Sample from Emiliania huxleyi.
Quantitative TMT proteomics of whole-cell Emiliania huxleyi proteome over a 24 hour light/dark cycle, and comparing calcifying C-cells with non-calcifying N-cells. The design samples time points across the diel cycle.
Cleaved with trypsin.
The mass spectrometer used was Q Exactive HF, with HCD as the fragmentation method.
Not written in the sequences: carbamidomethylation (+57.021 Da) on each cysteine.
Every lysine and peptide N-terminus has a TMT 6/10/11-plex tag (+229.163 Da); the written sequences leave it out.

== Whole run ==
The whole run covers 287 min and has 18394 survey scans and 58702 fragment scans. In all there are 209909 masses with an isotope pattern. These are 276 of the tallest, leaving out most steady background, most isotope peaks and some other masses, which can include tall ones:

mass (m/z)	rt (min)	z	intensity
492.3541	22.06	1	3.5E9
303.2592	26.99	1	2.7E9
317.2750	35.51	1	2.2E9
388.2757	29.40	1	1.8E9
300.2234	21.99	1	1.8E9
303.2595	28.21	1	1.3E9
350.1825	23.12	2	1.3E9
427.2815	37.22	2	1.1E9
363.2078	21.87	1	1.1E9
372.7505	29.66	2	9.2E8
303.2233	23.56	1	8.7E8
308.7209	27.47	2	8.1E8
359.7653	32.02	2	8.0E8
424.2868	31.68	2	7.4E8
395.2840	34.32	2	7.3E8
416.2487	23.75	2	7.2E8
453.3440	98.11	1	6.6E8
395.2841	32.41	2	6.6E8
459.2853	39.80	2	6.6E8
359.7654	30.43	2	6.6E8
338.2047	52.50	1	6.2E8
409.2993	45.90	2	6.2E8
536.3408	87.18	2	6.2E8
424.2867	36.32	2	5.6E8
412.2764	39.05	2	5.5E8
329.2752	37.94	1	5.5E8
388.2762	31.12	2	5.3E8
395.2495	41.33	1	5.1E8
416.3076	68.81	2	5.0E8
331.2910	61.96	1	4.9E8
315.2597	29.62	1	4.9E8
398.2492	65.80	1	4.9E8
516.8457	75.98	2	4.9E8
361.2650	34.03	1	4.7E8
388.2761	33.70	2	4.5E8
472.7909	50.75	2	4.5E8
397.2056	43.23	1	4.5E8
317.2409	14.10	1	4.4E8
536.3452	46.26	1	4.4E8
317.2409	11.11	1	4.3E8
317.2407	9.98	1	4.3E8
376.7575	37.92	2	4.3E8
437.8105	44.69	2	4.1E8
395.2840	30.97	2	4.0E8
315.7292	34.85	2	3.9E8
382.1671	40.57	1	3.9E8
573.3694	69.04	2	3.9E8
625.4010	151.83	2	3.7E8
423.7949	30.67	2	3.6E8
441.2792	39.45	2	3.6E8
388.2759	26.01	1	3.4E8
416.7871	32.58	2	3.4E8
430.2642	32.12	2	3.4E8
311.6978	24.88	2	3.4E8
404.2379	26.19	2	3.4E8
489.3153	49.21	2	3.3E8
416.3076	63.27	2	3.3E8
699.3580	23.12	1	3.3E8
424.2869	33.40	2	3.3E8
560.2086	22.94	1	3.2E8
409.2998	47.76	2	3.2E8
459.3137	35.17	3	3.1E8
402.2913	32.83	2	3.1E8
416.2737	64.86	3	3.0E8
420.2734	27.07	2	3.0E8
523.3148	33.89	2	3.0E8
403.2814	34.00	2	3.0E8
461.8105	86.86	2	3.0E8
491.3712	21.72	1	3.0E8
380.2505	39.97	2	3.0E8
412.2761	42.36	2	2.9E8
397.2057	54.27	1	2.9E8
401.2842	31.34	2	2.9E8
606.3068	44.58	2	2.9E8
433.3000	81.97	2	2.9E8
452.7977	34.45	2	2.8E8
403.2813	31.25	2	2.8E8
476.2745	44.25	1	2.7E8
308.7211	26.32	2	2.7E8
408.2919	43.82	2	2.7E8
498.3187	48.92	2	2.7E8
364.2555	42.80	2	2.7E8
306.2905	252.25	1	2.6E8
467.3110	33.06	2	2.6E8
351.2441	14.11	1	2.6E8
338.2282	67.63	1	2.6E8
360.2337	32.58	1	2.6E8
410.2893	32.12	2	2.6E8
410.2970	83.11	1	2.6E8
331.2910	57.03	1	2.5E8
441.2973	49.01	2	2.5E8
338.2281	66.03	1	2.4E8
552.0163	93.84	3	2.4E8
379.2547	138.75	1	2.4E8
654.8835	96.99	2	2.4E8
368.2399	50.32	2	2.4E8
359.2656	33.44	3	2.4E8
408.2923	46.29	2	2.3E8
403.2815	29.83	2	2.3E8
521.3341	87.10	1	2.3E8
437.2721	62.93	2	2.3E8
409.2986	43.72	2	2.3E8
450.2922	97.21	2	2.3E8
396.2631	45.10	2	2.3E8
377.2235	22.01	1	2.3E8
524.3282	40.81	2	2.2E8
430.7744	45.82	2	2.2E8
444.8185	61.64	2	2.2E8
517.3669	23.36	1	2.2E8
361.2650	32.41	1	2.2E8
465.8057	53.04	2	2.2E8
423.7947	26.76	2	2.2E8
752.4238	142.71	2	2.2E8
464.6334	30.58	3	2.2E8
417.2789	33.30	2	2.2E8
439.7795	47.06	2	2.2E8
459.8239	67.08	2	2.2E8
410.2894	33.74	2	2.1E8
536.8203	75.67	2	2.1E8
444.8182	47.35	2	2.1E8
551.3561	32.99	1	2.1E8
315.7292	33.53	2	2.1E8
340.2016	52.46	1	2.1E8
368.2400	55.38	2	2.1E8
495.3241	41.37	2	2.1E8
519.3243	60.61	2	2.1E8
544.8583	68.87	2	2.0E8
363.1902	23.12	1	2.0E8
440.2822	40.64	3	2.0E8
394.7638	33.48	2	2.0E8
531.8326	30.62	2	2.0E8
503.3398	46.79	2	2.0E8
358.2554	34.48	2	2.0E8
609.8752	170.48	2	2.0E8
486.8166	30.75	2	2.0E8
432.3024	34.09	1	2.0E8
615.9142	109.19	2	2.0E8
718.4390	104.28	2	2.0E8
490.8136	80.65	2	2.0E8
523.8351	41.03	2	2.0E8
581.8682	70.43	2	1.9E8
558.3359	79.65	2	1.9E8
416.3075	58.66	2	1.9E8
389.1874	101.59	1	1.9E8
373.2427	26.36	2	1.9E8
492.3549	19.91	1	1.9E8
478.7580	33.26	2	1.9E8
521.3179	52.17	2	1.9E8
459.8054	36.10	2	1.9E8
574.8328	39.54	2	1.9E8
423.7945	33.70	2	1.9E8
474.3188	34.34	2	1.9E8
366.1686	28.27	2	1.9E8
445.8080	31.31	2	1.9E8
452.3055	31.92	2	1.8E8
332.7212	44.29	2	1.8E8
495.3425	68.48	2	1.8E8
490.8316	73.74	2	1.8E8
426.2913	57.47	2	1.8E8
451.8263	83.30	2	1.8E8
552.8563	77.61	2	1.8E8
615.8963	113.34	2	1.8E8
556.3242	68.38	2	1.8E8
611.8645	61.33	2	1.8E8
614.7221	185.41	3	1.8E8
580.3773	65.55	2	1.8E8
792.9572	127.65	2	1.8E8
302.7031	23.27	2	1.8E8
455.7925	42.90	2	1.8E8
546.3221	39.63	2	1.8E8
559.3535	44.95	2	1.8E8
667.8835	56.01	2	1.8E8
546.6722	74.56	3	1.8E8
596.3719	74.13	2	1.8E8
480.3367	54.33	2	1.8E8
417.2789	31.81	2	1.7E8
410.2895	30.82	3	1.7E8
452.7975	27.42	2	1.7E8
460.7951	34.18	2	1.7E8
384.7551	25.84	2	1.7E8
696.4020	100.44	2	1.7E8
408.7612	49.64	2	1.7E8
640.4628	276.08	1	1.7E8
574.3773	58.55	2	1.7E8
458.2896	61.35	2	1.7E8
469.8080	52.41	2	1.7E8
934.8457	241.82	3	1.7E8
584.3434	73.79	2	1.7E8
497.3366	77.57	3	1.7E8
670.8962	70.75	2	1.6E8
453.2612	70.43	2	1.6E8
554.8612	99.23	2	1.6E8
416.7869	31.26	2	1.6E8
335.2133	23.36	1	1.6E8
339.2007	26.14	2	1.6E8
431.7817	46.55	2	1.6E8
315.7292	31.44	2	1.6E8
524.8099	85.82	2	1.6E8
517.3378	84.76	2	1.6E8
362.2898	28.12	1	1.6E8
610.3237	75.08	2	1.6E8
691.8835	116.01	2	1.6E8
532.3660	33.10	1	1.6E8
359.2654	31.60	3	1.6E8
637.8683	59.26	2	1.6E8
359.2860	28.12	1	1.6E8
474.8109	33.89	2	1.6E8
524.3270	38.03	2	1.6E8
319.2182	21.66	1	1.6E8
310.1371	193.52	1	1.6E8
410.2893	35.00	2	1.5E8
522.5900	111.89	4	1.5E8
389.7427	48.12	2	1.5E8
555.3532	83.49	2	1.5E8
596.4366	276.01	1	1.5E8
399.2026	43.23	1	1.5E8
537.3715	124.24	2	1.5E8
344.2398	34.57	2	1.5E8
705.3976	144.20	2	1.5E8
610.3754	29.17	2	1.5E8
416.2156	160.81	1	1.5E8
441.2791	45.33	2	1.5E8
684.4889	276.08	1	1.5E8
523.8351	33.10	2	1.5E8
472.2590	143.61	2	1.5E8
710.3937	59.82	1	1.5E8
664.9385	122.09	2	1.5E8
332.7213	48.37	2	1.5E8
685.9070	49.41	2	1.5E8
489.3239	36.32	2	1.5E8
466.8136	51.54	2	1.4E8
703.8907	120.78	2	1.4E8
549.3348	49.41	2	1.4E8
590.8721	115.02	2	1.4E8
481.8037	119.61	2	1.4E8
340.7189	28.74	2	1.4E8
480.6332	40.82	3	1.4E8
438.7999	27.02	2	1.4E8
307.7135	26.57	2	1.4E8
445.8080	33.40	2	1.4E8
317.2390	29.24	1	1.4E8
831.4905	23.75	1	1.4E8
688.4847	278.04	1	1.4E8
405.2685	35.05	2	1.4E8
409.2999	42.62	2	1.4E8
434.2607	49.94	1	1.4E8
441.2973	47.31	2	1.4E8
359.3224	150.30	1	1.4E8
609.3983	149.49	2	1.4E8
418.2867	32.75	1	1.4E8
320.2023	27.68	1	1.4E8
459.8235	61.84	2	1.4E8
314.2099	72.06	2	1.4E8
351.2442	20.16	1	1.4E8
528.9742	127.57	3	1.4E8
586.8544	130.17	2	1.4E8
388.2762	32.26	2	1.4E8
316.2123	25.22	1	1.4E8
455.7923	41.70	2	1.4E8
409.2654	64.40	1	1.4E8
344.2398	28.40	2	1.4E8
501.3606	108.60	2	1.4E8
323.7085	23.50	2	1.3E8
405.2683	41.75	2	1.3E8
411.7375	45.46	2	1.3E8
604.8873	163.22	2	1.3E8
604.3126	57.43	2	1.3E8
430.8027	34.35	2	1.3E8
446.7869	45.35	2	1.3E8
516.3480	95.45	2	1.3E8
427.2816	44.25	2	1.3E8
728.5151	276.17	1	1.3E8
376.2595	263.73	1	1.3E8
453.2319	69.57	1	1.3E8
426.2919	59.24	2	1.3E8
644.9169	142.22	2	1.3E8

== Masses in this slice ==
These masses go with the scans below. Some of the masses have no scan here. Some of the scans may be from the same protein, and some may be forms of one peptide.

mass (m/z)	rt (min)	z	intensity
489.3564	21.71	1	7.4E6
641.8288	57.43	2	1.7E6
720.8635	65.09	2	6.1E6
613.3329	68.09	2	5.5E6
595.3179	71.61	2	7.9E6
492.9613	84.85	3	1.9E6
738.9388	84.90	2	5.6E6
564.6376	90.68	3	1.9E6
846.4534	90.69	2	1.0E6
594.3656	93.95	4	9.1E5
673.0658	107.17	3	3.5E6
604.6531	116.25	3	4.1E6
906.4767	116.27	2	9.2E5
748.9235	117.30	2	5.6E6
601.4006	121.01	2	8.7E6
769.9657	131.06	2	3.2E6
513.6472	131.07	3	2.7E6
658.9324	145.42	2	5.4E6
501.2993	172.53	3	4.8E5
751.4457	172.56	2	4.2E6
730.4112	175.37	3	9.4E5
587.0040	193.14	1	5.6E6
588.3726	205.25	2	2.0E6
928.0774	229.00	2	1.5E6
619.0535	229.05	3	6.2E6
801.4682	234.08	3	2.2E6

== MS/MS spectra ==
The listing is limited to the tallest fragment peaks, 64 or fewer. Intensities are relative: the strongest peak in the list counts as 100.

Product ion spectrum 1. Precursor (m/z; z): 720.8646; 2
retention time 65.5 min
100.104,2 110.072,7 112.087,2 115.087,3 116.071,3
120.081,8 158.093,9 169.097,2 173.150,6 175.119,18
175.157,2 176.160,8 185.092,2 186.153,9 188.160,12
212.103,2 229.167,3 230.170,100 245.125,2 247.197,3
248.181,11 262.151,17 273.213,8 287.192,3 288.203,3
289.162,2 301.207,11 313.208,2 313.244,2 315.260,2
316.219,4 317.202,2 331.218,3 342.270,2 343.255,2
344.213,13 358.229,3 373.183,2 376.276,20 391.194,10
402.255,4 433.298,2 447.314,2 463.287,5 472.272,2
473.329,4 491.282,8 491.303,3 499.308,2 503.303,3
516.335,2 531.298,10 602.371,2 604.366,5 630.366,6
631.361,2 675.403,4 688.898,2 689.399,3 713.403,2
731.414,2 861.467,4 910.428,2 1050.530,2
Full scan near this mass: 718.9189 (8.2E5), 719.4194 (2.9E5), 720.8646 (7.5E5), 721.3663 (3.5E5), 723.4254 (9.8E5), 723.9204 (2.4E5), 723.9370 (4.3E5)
Shortlist: {"ATEVTFGDESR": "99%"}
Peaks accounted for:
* 112.087 = Imm-R-NH3
* 120.081 = Imm-F
* 158.093 = y1-NH3
* 175.119 = y1
* 230.170 = cleaved tag
* 245.125 = y2-NH3
* 262.151 = y2
* 273.213 = a1
* 301.207 = b1
* 373.183 = y3-H2O
* 391.194 = y3
* 402.255 = b2
* 503.303 = a3
* 531.298 = b3
* 602.371 = a4
* 630.366 = b4
* 713.403 = b5-H2O
* 731.414 = b5
* 910.428 = y8
* 1050.530 = b8

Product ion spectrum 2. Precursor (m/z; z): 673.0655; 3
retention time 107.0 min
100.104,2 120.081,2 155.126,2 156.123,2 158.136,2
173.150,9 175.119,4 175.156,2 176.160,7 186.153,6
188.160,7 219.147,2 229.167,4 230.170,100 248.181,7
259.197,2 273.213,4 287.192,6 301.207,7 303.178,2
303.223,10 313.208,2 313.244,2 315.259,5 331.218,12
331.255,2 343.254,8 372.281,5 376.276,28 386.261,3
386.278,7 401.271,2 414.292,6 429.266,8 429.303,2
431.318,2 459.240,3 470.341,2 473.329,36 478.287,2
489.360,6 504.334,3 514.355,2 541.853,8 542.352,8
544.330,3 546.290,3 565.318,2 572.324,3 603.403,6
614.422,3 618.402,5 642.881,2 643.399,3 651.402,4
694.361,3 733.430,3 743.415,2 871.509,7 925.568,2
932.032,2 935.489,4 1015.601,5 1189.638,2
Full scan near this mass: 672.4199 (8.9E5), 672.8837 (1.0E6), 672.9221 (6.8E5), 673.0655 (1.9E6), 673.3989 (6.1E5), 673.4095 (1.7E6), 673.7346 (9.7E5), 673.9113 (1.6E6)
Shortlist: {"LAKPVDSDDEIK": "99%"}
Peaks accounted for:
* 230.170 = cleaved tag
* 315.259 = a1
* 343.254 = b1
* 376.276 = y1
* 386.278 = b3^2+
* 414.292 = b2
* 459.240 = y6-H2O^2+
* 489.360 = y2
* 541.853 = b6^2+
* 542.352 = b6^2+ isotope
* 618.402 = y3
* 642.881 = b8^2+
* 733.430 = y4
* 935.489 = y6

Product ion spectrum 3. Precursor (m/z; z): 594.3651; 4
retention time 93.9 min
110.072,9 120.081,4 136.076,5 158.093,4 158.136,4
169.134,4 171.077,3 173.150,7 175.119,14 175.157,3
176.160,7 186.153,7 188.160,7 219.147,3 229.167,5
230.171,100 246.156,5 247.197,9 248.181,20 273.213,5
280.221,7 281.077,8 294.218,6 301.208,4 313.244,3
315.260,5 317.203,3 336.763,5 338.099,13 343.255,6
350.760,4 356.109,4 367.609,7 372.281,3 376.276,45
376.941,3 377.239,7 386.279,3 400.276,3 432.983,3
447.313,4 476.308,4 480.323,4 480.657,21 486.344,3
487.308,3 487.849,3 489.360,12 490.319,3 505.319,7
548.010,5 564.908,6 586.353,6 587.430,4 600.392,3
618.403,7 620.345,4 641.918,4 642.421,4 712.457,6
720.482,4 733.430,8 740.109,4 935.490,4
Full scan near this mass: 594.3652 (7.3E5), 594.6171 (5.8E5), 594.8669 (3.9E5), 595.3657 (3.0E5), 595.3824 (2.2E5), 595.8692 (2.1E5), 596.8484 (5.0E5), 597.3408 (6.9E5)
Compared with scan 2, this peptide measures about 357.26 Da heavier. Shared peaks include that scan's y1, y2, y3, y4 and y6. Shifted by that mass, divided by the ion's charge: that scan's b3^2+ to 564.908 (b4^2+ here), b6^2+ to 720.482 (b7^2+ here).
Shortlist: {"KLAKPVDSDDEIK": "99%"}
Peaks accounted for:
* 230.171 = cleaved tag
* 294.218 = b1^2+
* 350.760 = b2^2+
* 376.276 = y1
* 376.941 = b4^3+
* 386.279 = b3^2+
* 480.657 = b7^3+
* 489.360 = y2
* 548.010 = b9^3+
* 564.908 = b4^2+
* 586.353 = b10^3+
* 587.430 = b1
* 600.392 = y3-H2O
* 618.403 = y3
* 720.482 = b7^2+
* 733.430 = y4
* 935.490 = y6

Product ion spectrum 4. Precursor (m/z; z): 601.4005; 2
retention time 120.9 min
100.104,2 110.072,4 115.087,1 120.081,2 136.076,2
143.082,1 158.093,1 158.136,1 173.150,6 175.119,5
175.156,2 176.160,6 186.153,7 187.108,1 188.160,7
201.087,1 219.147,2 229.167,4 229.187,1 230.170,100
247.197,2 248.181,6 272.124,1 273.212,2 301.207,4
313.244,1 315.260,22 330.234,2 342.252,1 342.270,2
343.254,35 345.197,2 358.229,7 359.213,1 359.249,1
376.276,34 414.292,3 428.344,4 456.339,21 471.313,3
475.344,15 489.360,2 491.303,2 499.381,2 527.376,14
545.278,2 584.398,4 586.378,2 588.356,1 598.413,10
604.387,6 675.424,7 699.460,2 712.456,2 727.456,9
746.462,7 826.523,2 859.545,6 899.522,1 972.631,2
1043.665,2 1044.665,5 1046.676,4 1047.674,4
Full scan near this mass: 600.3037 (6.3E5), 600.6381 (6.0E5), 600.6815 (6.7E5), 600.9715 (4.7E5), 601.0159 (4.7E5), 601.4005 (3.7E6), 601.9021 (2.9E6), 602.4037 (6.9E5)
Shortlist: {"LLAAEVK": "98%"}
Peaks accounted for:
* 115.087 = int AA-CO
* 143.082 = int AA
* 201.087 = int AE
* 230.170 = cleaved tag
* 272.124 = int AAE
* 315.260 = a1
* 343.254 = b1
* 359.249 = y1-NH3
* 376.276 = y1
* 428.344 = a2
* 456.339 = b2
* 475.344 = y2
* 499.381 = a3
* 527.376 = b3
* 586.378 = y3-H2O
* 598.413 = b4
* 604.387 = y3
* 675.424 = y4
* 699.460 = a5
* 727.456 = b5
* 746.462 = y5
* 826.523 = b6
* 859.545 = y6

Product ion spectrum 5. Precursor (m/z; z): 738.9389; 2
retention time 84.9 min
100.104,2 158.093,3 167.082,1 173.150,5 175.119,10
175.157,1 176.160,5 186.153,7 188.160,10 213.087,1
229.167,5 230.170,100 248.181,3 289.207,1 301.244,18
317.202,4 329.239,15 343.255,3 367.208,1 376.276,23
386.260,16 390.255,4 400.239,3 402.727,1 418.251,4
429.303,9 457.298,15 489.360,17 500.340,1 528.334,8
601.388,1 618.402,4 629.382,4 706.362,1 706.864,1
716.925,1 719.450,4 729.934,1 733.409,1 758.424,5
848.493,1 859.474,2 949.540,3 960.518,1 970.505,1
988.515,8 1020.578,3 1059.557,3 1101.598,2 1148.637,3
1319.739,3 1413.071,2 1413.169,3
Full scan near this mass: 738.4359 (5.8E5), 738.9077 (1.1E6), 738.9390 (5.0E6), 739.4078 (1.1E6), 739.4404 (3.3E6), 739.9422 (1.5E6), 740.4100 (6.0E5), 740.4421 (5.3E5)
Shortlist: {"VGAATETELK": "99%"}
Peaks accounted for:
* 230.170 = cleaved tag
* 301.244 = a1
* 329.239 = b1
* 376.276 = y1
* 386.260 = b2
* 429.303 = a3
* 457.298 = b3
* 489.360 = y2
* 500.340 = a4
* 528.334 = b4
* 601.388 = a5
* 618.402 = y3
* 629.382 = b5
* 719.450 = y4
* 729.934 = precursor-H2O^2+
* 758.424 = b6
* 848.493 = y5
* 859.474 = b7
* 949.540 = y6
* 960.518 = a8
* 970.505 = b8-H2O
* 988.515 = b8
* 1020.578 = y7
* 1101.598 = b9
* 1148.637 = y9

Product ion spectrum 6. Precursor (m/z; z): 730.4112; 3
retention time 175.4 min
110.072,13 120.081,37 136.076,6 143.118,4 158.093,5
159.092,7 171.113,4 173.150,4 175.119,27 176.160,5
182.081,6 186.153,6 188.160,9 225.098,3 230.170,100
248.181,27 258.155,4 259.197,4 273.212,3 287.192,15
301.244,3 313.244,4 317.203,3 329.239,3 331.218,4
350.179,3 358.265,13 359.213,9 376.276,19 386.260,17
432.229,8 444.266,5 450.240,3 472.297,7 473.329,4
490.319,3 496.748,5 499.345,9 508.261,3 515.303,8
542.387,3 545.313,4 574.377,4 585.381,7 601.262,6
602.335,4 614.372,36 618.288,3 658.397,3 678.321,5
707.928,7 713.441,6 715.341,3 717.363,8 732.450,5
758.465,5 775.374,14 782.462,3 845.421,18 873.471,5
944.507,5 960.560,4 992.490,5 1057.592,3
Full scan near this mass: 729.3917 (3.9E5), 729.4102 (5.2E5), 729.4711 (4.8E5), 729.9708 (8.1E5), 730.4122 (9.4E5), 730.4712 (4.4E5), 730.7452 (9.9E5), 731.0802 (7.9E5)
Shortlist: {"GVLDVCAIKPPSFGDR": "99%"}
Peaks accounted for:
* 120.081 = Imm-F
* 158.093 = y1-NH3
* 175.119 = y1
* 230.170 = cleaved tag
* 259.197 = a1
* 287.192 = b1
* 358.265 = a2
* 386.260 = b2
* 499.345 = b3
* 542.387 = int AIK
* 601.262 = int PPSFGD
* 614.372 = b4
* 678.321 = y6
* 707.928 = b9^2+
* 713.441 = b5
* 775.374 = y7
* 873.471 = b6
* 944.507 = b7
* 1057.592 = b8

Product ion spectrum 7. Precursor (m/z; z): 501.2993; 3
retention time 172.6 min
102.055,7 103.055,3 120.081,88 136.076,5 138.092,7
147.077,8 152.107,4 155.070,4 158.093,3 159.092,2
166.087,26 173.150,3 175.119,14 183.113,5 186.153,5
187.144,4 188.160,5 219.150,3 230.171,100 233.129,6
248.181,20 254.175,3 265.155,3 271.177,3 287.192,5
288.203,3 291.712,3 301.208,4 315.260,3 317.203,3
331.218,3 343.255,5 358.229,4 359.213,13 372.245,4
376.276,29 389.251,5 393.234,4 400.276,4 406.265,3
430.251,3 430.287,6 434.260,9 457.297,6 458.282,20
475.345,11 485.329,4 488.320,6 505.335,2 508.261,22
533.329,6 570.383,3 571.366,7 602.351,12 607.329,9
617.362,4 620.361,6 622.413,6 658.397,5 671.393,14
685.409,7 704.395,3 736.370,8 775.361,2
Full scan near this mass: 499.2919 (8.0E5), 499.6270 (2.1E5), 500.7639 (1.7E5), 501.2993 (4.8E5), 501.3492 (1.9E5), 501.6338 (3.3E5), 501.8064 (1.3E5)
Shortlist: {"GFVSPYFVK": "99%"}
Peaks accounted for:
* 120.081 = Imm-F
* 136.076 = Imm-Y
* 230.171 = cleaved tag
* 287.192 = b1
* 376.276 = y1
* 406.265 = a2
* 434.260 = b2
* 475.345 = y2
* 505.335 = a3
* 533.329 = b3
* 602.351 = b4-H2O
* 620.361 = b4
* 622.413 = y3

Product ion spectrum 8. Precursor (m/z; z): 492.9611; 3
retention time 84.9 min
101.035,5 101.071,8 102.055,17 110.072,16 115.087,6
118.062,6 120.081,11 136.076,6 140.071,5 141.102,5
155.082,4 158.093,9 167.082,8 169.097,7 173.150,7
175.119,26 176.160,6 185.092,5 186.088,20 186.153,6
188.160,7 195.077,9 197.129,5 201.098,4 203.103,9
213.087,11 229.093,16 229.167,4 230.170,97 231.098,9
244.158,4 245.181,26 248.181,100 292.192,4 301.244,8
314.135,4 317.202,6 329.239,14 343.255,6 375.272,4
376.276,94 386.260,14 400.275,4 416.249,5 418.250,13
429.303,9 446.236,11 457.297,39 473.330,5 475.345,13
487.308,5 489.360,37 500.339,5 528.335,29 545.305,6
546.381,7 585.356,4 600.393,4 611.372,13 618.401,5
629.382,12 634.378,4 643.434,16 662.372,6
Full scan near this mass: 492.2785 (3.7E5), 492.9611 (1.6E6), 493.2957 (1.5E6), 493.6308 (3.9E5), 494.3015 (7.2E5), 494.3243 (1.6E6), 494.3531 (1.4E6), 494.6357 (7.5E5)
The same neutral mass as scan 5, at another charge and at about the same time. Shared peaks include scan 5's b1, b2, b3, b4, b5, y1, y2 and y3.
Shortlist: {"VGAATETELK": "99%"}
Peaks accounted for:
* 102.055 = Imm-E
* 230.170 = cleaved tag
* 245.181 = y2^2+
* 301.244 = a1
* 329.239 = b1
* 376.276 = y1
* 386.260 = b2
* 429.303 = a3
* 457.297 = b3
* 489.360 = y2
* 500.339 = a4
* 528.335 = b4
* 600.393 = y3-H2O
* 611.372 = b5-H2O
* 618.401 = y3
* 629.382 = b5

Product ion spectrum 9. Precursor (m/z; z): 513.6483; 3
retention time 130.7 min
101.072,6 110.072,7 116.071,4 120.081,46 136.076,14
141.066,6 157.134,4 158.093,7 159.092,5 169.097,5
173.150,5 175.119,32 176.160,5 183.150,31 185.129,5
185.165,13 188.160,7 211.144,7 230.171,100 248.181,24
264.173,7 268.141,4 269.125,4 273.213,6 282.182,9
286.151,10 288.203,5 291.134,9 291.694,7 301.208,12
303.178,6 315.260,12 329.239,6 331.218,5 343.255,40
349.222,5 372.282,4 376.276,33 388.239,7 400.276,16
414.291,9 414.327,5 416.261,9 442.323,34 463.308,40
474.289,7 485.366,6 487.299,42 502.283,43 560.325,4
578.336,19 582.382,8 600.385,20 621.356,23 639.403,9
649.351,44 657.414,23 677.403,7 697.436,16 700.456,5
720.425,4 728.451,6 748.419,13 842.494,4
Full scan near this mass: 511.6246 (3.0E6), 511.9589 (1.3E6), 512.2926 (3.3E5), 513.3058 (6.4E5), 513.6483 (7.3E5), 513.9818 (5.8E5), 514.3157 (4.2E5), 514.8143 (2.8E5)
Shortlist: {"LVASGANPIALQR": "99%"}
Peaks accounted for:
* 101.072 = Imm-Q
* 158.093 = y1-NH3
* 175.119 = y1
* 230.171 = cleaved tag
* 282.182 = int PIA
* 286.151 = y2-NH3
* 303.178 = y2
* 315.260 = a1
* 343.255 = b1
* 349.222 = y6^2+
* 414.327 = a2
* 416.261 = y3
* 442.323 = b2
* 485.366 = a3
* 487.299 = y4
* 582.382 = b4-H2O
* 639.403 = b5-H2O
* 657.414 = b5
* 697.436 = y6
* 700.456 = a6
* 728.451 = b6
* 842.494 = b7

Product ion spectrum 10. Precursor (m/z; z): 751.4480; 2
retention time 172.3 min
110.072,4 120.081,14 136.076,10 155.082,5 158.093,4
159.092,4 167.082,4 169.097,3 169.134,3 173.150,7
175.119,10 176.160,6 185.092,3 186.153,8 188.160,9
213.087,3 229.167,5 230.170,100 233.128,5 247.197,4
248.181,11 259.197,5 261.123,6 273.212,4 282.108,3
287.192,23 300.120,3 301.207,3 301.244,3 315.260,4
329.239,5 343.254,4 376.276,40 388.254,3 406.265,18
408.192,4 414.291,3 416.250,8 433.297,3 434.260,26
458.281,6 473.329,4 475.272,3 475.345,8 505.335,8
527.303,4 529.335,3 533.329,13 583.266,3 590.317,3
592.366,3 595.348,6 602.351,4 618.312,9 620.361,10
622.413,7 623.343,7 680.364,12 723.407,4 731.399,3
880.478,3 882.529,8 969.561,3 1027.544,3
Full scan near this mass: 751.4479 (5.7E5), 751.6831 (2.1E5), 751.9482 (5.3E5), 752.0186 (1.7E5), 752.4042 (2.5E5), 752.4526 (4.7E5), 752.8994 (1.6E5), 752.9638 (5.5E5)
The same neutral mass as scan 7, in a different charge state and at about the same time. Shared peaks include scan 7's b1, b2, b3, b4, y1, y2 and y3.
Shortlist: {"GFVSPYFVK": "99%"}
Peaks accounted for:
* 120.081 = Imm-F
* 136.076 = Imm-Y
* 230.170 = cleaved tag
* 259.197 = a1
* 287.192 = b1
* 376.276 = y1
* 406.265 = a2
* 408.192 = int PYF
* 416.250 = b2-H2O
* 434.260 = b2
* 475.345 = y2
* 505.335 = a3
* 533.329 = b3
* 592.366 = a4
* 602.351 = b4-H2O
* 620.361 = b4
* 622.413 = y3
* 880.478 = b6
* 882.529 = y5
* 969.561 = y6
* 1027.544 = b7

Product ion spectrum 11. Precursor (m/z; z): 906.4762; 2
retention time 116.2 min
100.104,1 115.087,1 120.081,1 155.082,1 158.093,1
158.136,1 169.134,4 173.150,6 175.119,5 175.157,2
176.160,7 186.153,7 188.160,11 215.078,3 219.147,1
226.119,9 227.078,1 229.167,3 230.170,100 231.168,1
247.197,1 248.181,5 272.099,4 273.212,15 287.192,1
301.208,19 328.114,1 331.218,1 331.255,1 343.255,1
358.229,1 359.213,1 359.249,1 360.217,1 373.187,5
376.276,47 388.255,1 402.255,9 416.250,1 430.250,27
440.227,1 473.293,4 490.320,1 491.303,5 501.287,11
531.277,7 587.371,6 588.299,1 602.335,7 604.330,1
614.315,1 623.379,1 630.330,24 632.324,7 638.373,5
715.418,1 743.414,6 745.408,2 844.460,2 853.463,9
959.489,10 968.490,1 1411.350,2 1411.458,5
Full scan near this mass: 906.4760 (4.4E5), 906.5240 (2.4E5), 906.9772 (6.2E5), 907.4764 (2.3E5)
Shortlist: {"AEAELTDSQFDK": "99%"}
Peaks accounted for:
* 120.081 = Imm-F
* 230.170 = cleaved tag
* 273.212 = a1
* 301.208 = b1
* 359.249 = y1-NH3
* 376.276 = y1
* 402.255 = a2
* 430.250 = b2
* 473.293 = a3
* 491.303 = y2
* 501.287 = b3
* 602.335 = a4
* 630.330 = b4
* 638.373 = y3
* 715.418 = a5
* 743.414 = b5
* 844.460 = b6
* 853.463 = y5
* 959.489 = b7
* 968.490 = y6

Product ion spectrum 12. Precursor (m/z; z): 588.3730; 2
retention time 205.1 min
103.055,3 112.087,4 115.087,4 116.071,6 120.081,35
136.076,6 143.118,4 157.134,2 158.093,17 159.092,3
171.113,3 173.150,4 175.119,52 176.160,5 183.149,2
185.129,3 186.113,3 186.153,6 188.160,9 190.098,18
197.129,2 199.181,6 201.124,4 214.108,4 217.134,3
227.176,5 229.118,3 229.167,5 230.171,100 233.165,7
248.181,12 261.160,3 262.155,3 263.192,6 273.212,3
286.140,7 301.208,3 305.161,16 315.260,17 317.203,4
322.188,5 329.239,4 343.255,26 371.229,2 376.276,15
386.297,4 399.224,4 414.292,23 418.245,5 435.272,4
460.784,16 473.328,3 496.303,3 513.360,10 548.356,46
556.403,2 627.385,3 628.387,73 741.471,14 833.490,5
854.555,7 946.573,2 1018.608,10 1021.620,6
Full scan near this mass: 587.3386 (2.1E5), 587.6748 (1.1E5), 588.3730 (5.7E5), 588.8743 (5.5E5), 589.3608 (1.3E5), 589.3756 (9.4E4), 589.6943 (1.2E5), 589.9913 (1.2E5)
Shortlist: {"LAVDILFR": "99%"}
Peaks accounted for:
* 112.087 = Imm-R-NH3
* 120.081 = Imm-F
* 143.118 = int AV-CO
* 158.093 = y1-NH3
* 171.113 = int AV
* 175.119 = y1
* 199.181 = int IL-CO
* 201.124 = int DI-CO
* 227.176 = int IL
* 229.118 = int DI
* 230.171 = cleaved tag
* 233.165 = int LF-CO
* 261.160 = int LF
* 286.140 = int AVD
* 305.161 = y2-NH3
* 315.260 = a1
* 322.188 = y2
* 343.255 = b1
* 386.297 = a2
* 399.224 = int AVDI
* 414.292 = b2
* 418.245 = y3-NH3
* 435.272 = y3
* 513.360 = b3
* 548.356 = y4
* 628.387 = b4
* 741.471 = b5
* 833.490 = y7
* 854.555 = b6

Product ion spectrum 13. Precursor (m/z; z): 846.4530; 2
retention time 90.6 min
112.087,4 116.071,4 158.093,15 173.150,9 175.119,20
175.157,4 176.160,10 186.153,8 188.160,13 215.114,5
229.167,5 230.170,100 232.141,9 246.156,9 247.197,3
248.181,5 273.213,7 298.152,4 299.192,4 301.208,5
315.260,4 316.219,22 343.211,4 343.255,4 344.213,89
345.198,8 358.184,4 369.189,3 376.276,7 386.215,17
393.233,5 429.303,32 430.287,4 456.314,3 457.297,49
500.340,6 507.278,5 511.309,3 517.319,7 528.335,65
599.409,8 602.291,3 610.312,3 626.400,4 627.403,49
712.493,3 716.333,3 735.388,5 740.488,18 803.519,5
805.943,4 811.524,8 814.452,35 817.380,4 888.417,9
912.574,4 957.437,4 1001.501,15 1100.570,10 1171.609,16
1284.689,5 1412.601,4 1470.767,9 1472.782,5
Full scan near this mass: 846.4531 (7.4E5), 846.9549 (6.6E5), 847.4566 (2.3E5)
Shortlist: {"NIAVIATNSEAM[+15.9949]GR": "99%"}
Peaks accounted for:
* 112.087 = Imm-R-NH3
* 158.093 = y1-NH3
* 175.119 = y1
* 215.114 = y2-NH3
* 230.170 = cleaved tag
* 232.141 = y2
* 316.219 = a1
* 344.213 = b1
* 386.215 = y4-CH4SO
* 429.303 = a2
* 457.297 = b2
* 500.340 = a3
* 511.309 = b3-NH3
* 528.335 = b3
* 599.409 = a4
* 602.291 = y6-CH4SO
* 627.403 = b4
* 712.493 = a5
* 716.333 = y7-CH4SO
* 740.488 = b5
* 811.524 = b6
* 814.452 = precursor-CH4SO^2+
* 817.380 = y8-CH4SO
* 888.417 = y9-CH4SO
* 912.574 = b7
* 1001.501 = y10-CH4SO
* 1100.570 = y11-CH4SO
* 1171.609 = y12-CH4SO
* 1284.689 = y13-CH4SO

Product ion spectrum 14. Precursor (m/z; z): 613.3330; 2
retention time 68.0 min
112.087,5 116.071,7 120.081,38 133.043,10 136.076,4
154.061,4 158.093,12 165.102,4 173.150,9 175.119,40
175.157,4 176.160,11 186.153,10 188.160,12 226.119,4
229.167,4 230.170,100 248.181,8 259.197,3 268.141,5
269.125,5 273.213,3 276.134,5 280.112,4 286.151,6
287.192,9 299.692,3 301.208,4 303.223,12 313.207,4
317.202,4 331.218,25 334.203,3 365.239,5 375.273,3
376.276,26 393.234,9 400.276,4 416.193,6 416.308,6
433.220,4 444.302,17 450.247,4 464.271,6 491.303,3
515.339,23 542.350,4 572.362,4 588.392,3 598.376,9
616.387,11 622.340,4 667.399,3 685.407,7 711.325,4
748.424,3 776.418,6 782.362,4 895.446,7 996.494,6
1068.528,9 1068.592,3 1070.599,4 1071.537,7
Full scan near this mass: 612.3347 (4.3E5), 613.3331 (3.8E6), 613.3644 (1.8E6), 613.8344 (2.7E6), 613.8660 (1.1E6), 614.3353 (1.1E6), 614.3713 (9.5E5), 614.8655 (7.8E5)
Shortlist: {"TIATCFQR": "99%"}
Peaks accounted for:
* 112.087 = Imm-R-NH3
* 120.081 = Imm-F
* 133.043 = Imm-C(cam)
* 158.093 = y1-NH3
* 175.119 = y1
* 230.170 = cleaved tag
* 286.151 = y2-NH3
* 303.223 = a1
* 331.218 = b1
* 416.308 = a2
* 433.220 = y3-NH3
* 444.302 = b2
* 450.247 = y3
* 515.339 = b3
* 588.392 = a4
* 598.376 = b4-H2O
* 616.387 = b4
* 711.325 = y5
* 748.424 = a5
* 776.418 = b5
* 782.362 = y6
* 895.446 = y7

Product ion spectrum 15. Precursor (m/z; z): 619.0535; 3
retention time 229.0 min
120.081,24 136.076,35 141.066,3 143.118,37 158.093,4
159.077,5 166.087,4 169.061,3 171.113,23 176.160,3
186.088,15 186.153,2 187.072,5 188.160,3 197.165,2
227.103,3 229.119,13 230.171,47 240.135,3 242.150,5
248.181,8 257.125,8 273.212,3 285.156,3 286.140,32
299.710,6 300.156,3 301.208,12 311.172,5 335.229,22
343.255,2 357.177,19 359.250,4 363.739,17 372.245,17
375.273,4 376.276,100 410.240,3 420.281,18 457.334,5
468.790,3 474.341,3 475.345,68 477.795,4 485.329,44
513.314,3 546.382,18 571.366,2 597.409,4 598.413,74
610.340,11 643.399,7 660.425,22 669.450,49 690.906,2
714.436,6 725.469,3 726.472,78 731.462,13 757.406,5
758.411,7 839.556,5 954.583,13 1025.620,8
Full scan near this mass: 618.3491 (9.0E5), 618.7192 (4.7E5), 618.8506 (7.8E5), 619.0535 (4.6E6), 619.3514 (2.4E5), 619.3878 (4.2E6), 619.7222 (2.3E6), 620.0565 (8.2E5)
Shortlist: {"AALLAGIDAVANAVK": "99%"}
Peaks accounted for:
* 143.118 = int GI-CO
* 158.093 = int AN-CO
* 159.077 = int DA-CO
* 171.113 = int GI
* 186.088 = int AN
* 187.072 = int DA
* 229.119 = int ID
* 230.171 = cleaved tag
* 242.150 = int LAG
* 257.125 = int ANA
* 273.212 = a1
* 285.156 = int VAN
* 286.140 = int GID
* 300.156 = int IDA
* 301.208 = b1
* 357.177 = int AGID
* 359.250 = y1-NH3
* 372.245 = b2
* 376.276 = y1
* 457.334 = a3
* 475.345 = y2
* 485.329 = b3
* 546.382 = y3
* 598.413 = b4
* 643.399 = y4-NH3
* 660.425 = y4
* 669.450 = b5
* 714.436 = y5-NH3
* 726.472 = b6
* 731.462 = y5
* 839.556 = b7
* 954.583 = b8
* 1025.620 = b9

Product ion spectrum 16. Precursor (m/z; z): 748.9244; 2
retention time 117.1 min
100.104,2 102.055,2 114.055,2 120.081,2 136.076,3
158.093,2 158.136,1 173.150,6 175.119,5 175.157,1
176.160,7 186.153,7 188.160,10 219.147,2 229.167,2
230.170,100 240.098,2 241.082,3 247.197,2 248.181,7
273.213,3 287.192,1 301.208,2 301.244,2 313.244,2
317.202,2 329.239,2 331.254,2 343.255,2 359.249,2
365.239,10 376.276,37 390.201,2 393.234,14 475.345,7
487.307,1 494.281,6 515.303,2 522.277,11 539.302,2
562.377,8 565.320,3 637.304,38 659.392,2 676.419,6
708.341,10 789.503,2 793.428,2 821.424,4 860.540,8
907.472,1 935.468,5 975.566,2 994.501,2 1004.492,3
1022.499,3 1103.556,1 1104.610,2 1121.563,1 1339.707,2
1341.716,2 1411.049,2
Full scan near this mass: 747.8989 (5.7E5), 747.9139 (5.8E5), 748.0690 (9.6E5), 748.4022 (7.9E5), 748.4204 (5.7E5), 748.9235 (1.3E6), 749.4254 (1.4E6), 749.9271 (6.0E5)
Shortlist: {"YEDALNSVK": "99%"}
Peaks accounted for:
* 102.055 = Imm-E
* 136.076 = Imm-Y
* 230.170 = cleaved tag
* 359.249 = y1-NH3
* 365.239 = a1
* 376.276 = y1
* 393.234 = b1
* 475.345 = y2
* 494.281 = a2
* 522.277 = b2
* 562.377 = y3
* 637.304 = b3
* 659.392 = y4-NH3
* 676.419 = y4
* 708.341 = b4
* 789.503 = y5
* 793.428 = a5
* 821.424 = b5
* 860.540 = y6
* 907.472 = a6
* 935.468 = b6
* 975.566 = y7
* 994.501 = a7
* 1004.492 = b7-H2O
* 1022.499 = b7
* 1103.556 = b8-H2O
* 1104.610 = y8
* 1121.563 = b8

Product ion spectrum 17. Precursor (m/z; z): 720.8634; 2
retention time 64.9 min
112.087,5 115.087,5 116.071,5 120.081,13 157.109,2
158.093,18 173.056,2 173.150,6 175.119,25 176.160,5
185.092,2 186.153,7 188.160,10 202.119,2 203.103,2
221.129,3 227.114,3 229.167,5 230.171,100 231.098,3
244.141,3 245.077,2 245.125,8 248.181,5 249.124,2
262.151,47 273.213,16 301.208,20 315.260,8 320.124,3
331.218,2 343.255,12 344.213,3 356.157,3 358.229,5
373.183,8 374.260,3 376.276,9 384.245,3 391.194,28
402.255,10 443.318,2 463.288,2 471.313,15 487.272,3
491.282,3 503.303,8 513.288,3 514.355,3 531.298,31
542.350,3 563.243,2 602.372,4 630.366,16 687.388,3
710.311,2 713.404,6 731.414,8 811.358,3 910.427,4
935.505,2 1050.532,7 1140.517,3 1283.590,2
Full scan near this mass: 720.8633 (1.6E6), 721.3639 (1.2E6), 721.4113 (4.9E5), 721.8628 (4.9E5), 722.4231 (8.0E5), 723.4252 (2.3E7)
Same precursor as scan 1. The peaks in common include that scan's b3, b4, b5, b8, y1, y2, y3 and y8.
Shortlist: {"ATEVTFGDESR": "99%"}
Peaks accounted for:
* 112.087 = Imm-R-NH3
* 120.081 = Imm-F
* 157.109 = y1-H2O
* 158.093 = y1-NH3
* 173.056 = int GD
* 175.119 = y1
* 203.103 = int TE-CO
* 221.129 = int TF-CO
* 230.171 = cleaved tag
* 231.098 = int TE
* 244.141 = y2-H2O
* 245.077 = int DE
* 245.125 = y2-NH3
* 249.124 = int TF
* 262.151 = y2
* 273.213 = a1
* 301.208 = b1
* 320.124 = int FGD
* 373.183 = y3-H2O
* 374.260 = a2
* 384.245 = b2-H2O
* 391.194 = y3
* 402.255 = b2
* 503.303 = a3
* 513.288 = b3-H2O
* 531.298 = b3
* 563.243 = y5
* 602.372 = a4
* 630.366 = b4
* 710.311 = y6
* 713.404 = b5-H2O
* 731.414 = b5
* 811.358 = y7
* 910.427 = y8
* 935.505 = b7
* 1050.532 = b8
* 1140.517 = y10

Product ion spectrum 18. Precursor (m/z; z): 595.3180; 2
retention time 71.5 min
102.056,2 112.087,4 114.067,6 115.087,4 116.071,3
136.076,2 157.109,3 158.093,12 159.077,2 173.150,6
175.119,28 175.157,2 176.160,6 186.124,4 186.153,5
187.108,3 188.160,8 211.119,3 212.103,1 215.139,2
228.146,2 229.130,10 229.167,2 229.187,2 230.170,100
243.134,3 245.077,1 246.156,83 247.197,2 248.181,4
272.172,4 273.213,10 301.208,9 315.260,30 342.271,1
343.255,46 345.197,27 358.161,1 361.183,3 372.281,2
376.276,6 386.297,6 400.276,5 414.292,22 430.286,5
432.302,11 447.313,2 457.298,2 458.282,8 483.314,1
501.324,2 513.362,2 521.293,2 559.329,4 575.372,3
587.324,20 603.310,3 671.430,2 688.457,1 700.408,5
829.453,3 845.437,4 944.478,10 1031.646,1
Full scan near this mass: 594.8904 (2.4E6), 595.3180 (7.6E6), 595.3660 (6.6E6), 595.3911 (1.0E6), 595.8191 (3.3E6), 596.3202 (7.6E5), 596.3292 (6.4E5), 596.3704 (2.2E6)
Shortlist: {"DIELEDAR": "99%"}
Peaks accounted for:
* 102.056 = Imm-E
* 112.087 = Imm-R-NH3
* 157.109 = y1-H2O
* 158.093 = y1-NH3
* 175.119 = y1
* 228.146 = y2-H2O
* 229.130 = y2-NH3
* 230.170 = cleaved tag
* 246.156 = y2
* 345.197 = b1
* 358.161 = int LED
* 361.183 = y3
* 430.286 = a2
* 458.282 = b2
* 559.329 = a3
* 587.324 = b3
* 603.310 = y5
* 700.408 = b4
* 829.453 = b5
* 845.437 = y7
* 944.478 = b6
Further peaks fit a co-eluting peptide: AVTIGAAK, 2+, precursor 594.89. Ions: y1 376.276, b2 400.276, y2 447.313, b3 501.324, y4 575.372, b5 671.430, y5 688.457

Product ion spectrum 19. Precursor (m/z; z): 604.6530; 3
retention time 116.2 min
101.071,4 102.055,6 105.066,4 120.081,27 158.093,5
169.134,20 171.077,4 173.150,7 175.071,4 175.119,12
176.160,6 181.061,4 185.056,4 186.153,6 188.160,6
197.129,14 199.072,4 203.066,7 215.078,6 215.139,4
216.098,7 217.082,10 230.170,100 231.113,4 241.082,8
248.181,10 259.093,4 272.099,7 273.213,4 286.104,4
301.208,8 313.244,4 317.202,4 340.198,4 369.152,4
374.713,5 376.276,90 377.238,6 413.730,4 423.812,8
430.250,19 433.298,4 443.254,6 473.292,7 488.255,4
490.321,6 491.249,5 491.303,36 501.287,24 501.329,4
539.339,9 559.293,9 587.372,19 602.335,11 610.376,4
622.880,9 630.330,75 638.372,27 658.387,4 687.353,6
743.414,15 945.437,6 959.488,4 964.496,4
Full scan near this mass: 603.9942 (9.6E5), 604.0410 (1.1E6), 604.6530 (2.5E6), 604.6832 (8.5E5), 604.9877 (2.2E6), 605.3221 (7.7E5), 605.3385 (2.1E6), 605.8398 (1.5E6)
The same neutral mass as scan 11, at another charge and at about the same time. The peaks in common include scan 11's b2, b3, b4, b5, b7, y1, y2 and y3.
Shortlist: {"AEAELTDSQFDK": "99%"}
Peaks accounted for:
* 101.071 = Imm-Q
* 102.055 = Imm-E
* 120.081 = Imm-F
* 175.071 = int DS-CO
* 185.056 = int DS-H2O
* 197.129 = int LT-H2O
* 199.072 = int TD-H2O
* 203.066 = int DS
* 215.139 = int LT
* 216.098 = int SQ
* 217.082 = int TD
* 230.170 = cleaved tag
* 273.213 = a1
* 301.208 = b1
* 374.713 = y4-H2O^2+
* 376.276 = y1
* 430.250 = b2
* 473.292 = a3
* 491.303 = y2
* 501.287 = b3
* 602.335 = a4
* 630.330 = b4
* 638.372 = y3
* 743.414 = b5
* 959.488 = b7

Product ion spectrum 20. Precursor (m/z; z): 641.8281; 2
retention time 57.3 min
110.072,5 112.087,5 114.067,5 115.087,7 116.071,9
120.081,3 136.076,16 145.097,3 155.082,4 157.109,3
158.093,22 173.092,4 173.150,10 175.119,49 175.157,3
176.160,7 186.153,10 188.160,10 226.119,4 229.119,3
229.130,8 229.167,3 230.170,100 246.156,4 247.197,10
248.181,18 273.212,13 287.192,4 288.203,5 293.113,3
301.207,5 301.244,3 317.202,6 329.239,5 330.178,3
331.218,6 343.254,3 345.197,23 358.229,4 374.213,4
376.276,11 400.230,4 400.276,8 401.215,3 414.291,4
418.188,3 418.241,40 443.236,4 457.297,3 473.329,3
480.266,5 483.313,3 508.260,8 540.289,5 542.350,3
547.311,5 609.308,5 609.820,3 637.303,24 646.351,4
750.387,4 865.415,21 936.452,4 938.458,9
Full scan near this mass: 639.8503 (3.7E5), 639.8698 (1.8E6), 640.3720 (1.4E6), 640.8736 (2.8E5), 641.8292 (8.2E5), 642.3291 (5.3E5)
Shortlist: {"DYEIDATAR": "99%"}
Peaks accounted for:
* 112.087 = Imm-R-NH3
* 136.076 = Imm-Y
* 145.097 = int AT-CO
* 155.082 = int AT-H2O
* 157.109 = y1-H2O
* 158.093 = y1-NH3
* 173.092 = int AT
* 175.119 = y1
* 229.119 = int ID
* 229.130 = y2-NH3
* 230.170 = cleaved tag
* 246.156 = y2
* 293.113 = int YE
* 317.202 = a1
* 330.178 = y3-NH3
* 345.197 = b1
* 400.230 = y4-H2O
* 401.215 = y4-NH3
* 418.241 = y4
* 480.266 = a2
* 508.260 = b2
* 609.308 = a3
* 637.303 = b3
* 646.351 = y6
* 750.387 = b4
* 865.415 = b5
* 936.452 = b6
* 938.458 = y8

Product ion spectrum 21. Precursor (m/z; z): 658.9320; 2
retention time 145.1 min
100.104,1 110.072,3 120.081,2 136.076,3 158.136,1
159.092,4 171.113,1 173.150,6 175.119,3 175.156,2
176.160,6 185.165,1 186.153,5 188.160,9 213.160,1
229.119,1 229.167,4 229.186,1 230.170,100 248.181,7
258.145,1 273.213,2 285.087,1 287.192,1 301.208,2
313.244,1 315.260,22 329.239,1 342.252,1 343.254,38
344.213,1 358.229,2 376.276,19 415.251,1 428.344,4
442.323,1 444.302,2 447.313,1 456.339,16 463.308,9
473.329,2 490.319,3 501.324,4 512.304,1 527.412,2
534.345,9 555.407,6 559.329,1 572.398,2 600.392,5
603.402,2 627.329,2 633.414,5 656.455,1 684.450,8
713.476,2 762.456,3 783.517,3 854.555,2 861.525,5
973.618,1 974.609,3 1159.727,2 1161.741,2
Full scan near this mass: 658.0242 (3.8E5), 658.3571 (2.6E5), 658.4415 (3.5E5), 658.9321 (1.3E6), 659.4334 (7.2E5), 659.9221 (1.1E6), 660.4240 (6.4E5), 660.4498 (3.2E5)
Shortlist: {"LIVEVASK": "99%"}
Peaks accounted for:
* 171.113 = int VA
* 185.165 = int IV-CO
* 213.160 = int IV
* 229.119 = int VE
* 230.170 = cleaved tag
* 258.145 = int VAS
* 315.260 = a1
* 343.254 = b1
* 376.276 = y1
* 428.344 = a2
* 456.339 = b2
* 463.308 = y2
* 527.412 = a3
* 534.345 = y3
* 555.407 = b3
* 633.414 = y4
* 656.455 = a4
* 684.450 = b4
* 762.456 = y5
* 783.517 = b5
* 854.555 = b6
* 861.525 = y6
* 974.609 = y7

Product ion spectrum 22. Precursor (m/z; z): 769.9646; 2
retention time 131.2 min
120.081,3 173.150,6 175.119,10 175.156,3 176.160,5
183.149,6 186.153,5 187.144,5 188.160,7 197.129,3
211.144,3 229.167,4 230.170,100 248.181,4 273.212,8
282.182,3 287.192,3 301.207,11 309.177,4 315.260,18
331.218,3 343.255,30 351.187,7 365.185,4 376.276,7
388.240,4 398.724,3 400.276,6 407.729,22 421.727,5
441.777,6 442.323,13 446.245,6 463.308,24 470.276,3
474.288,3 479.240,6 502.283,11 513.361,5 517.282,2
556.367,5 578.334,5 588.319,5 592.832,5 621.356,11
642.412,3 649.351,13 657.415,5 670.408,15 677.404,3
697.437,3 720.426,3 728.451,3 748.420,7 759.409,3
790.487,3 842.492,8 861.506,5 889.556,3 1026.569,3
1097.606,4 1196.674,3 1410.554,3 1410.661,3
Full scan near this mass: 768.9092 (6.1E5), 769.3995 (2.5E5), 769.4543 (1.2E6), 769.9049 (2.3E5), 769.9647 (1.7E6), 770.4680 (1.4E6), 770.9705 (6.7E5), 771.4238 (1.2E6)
The same neutral mass as scan 9, at another charge. The peaks in common include that scan's b1, b2, b5, b6, b7, y1 and y6.
Shortlist: {"LVASGANPIALQR": "99%"}
Peaks accounted for:
* 175.119 = y1
* 230.170 = cleaved tag
* 282.182 = int PIA
* 315.260 = a1
* 343.255 = b1
* 442.323 = b2
* 470.276 = y9^2+
* 513.361 = b3
* 657.415 = b5
* 697.437 = y6
* 728.451 = b6
* 842.492 = b7
* 1026.569 = y10
* 1097.606 = y11
* 1196.674 = y12
Further peaks fit a co-eluting peptide: ASNFVIVDSK, 2+, precursor 769.46. Ions: y1 376.276, b2 388.240, y2 463.308, b3 502.283, y3 578.334, b4 649.351, y4 677.404, b5 748.420, y5 790.487, b6 861.506, y6 889.556

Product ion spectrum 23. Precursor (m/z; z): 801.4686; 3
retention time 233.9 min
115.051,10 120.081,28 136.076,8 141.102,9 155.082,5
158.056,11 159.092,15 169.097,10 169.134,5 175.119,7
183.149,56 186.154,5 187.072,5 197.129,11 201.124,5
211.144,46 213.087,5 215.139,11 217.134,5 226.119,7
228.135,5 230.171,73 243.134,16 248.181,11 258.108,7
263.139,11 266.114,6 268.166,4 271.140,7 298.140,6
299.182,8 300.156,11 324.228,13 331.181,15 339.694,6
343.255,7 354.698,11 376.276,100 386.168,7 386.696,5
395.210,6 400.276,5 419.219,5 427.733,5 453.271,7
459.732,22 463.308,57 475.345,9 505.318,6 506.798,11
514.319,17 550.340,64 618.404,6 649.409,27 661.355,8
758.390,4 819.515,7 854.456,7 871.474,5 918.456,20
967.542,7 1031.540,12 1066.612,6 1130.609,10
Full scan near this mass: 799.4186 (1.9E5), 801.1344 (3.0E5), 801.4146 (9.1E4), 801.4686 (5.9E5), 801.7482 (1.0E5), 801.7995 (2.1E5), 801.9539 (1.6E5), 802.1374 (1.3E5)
Shortlist: {"IGNM[+15.9949]QEIVPLLEGLVSSK via the M+1 peak": "99%"}
Peaks accounted for:
* 230.171 = cleaved tag
* 300.156 = int LEG
* 324.228 = int PLL
* 343.255 = b1
* 376.276 = y1
* 400.276 = b2
* 453.271 = int PLLE
* 463.308 = y2
* 514.319 = b3
* 550.340 = y3
* 649.409 = y4
* 661.355 = b4
* 819.515 = y6
* 854.456 = b6-CH4SO
* 918.456 = b6
* 967.542 = b7-CH4SO
* 1031.540 = b7
* 1066.612 = b8-CH4SO
* 1130.609 = b8

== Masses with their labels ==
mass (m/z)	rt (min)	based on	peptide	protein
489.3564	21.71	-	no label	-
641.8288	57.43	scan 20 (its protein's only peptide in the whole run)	DYEIDATAR	Uncharacterized protein (A0A7S3WH09) (rests on one peptide)
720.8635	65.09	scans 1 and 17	ATEVTFGDESR	Uncharacterized protein (A0A7S3X021)
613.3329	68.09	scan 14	TIATCFQR	Uncharacterized protein (A0A7S3X021)
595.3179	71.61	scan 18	DIELEDAR	Uncharacterized protein (A0A7S3X021)
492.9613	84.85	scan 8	VGAATETELK	Uncharacterized protein (A0A7S3X021)
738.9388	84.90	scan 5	VGAATETELK	Uncharacterized protein (A0A7S3X021)
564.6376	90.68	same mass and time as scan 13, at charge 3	NIAVIATNSEAM[+15.9949]GR	Uncharacterized protein (A0A7S3X021)
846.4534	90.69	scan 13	NIAVIATNSEAM[+15.9949]GR	Uncharacterized protein (A0A7S3X021)
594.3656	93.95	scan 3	KLAKPVDSDDEIK	Uncharacterized protein (A0A7S3X021)
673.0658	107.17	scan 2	LAKPVDSDDEIK	Uncharacterized protein (A0A7S3X021)
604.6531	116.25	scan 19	AEAELTDSQFDK	Uncharacterized protein (A0A7S3X021)
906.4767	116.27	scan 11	AEAELTDSQFDK	Uncharacterized protein (A0A7S3X021)
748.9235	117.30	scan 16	YEDALNSVK	Uncharacterized protein (A0A7S3X021)
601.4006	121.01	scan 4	LLAAEVK	Uncharacterized protein (A0A7S3X021)
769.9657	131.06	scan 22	LVASGANPIALQR	Uncharacterized protein (A0A7S3X021)
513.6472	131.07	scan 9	LVASGANPIALQR	Uncharacterized protein (A0A7S3X021)
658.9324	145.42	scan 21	LIVEVASK	Uncharacterized protein (A0A7S3X021)
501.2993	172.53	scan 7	GFVSPYFVK	Uncharacterized protein (A0A7S3X021)
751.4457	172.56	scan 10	GFVSPYFVK	Uncharacterized protein (A0A7S3X021)
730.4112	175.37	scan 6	GVLDVCAIKPPSFGDR	Uncharacterized protein (A0A7S3X021)
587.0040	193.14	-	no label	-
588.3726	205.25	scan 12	LAVDILFR	Uncharacterized protein (A0A7S3X021)
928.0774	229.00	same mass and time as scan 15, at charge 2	AALLAGIDAVANAVK	Uncharacterized protein (A0A7S3X021)
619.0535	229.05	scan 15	AALLAGIDAVANAVK	Uncharacterized protein (A0A7S3X021)
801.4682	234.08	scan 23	IGNM[+15.9949]QEIVPLLEGLVSSK via the M+1 peak	Uncharacterized protein (A0A7S3X021)

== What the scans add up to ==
- Scans 1, 2, 3, 4, 5, 6, 7, 8, 9, 10, 11, 12, 13, 14, 15, 16, 17, 18, 19, 21, 22 and 23: 17 peptides of Uncharacterized protein (EHUX00137_LOCUS41122, A0A7S3X021). These scans cover residues 2-27, 58-65, 72-79, 105-117, 125-166, 196-204, 225-242, 267-282, 349-360, 379-388, 394-402 and 438-445 of its 542 residues.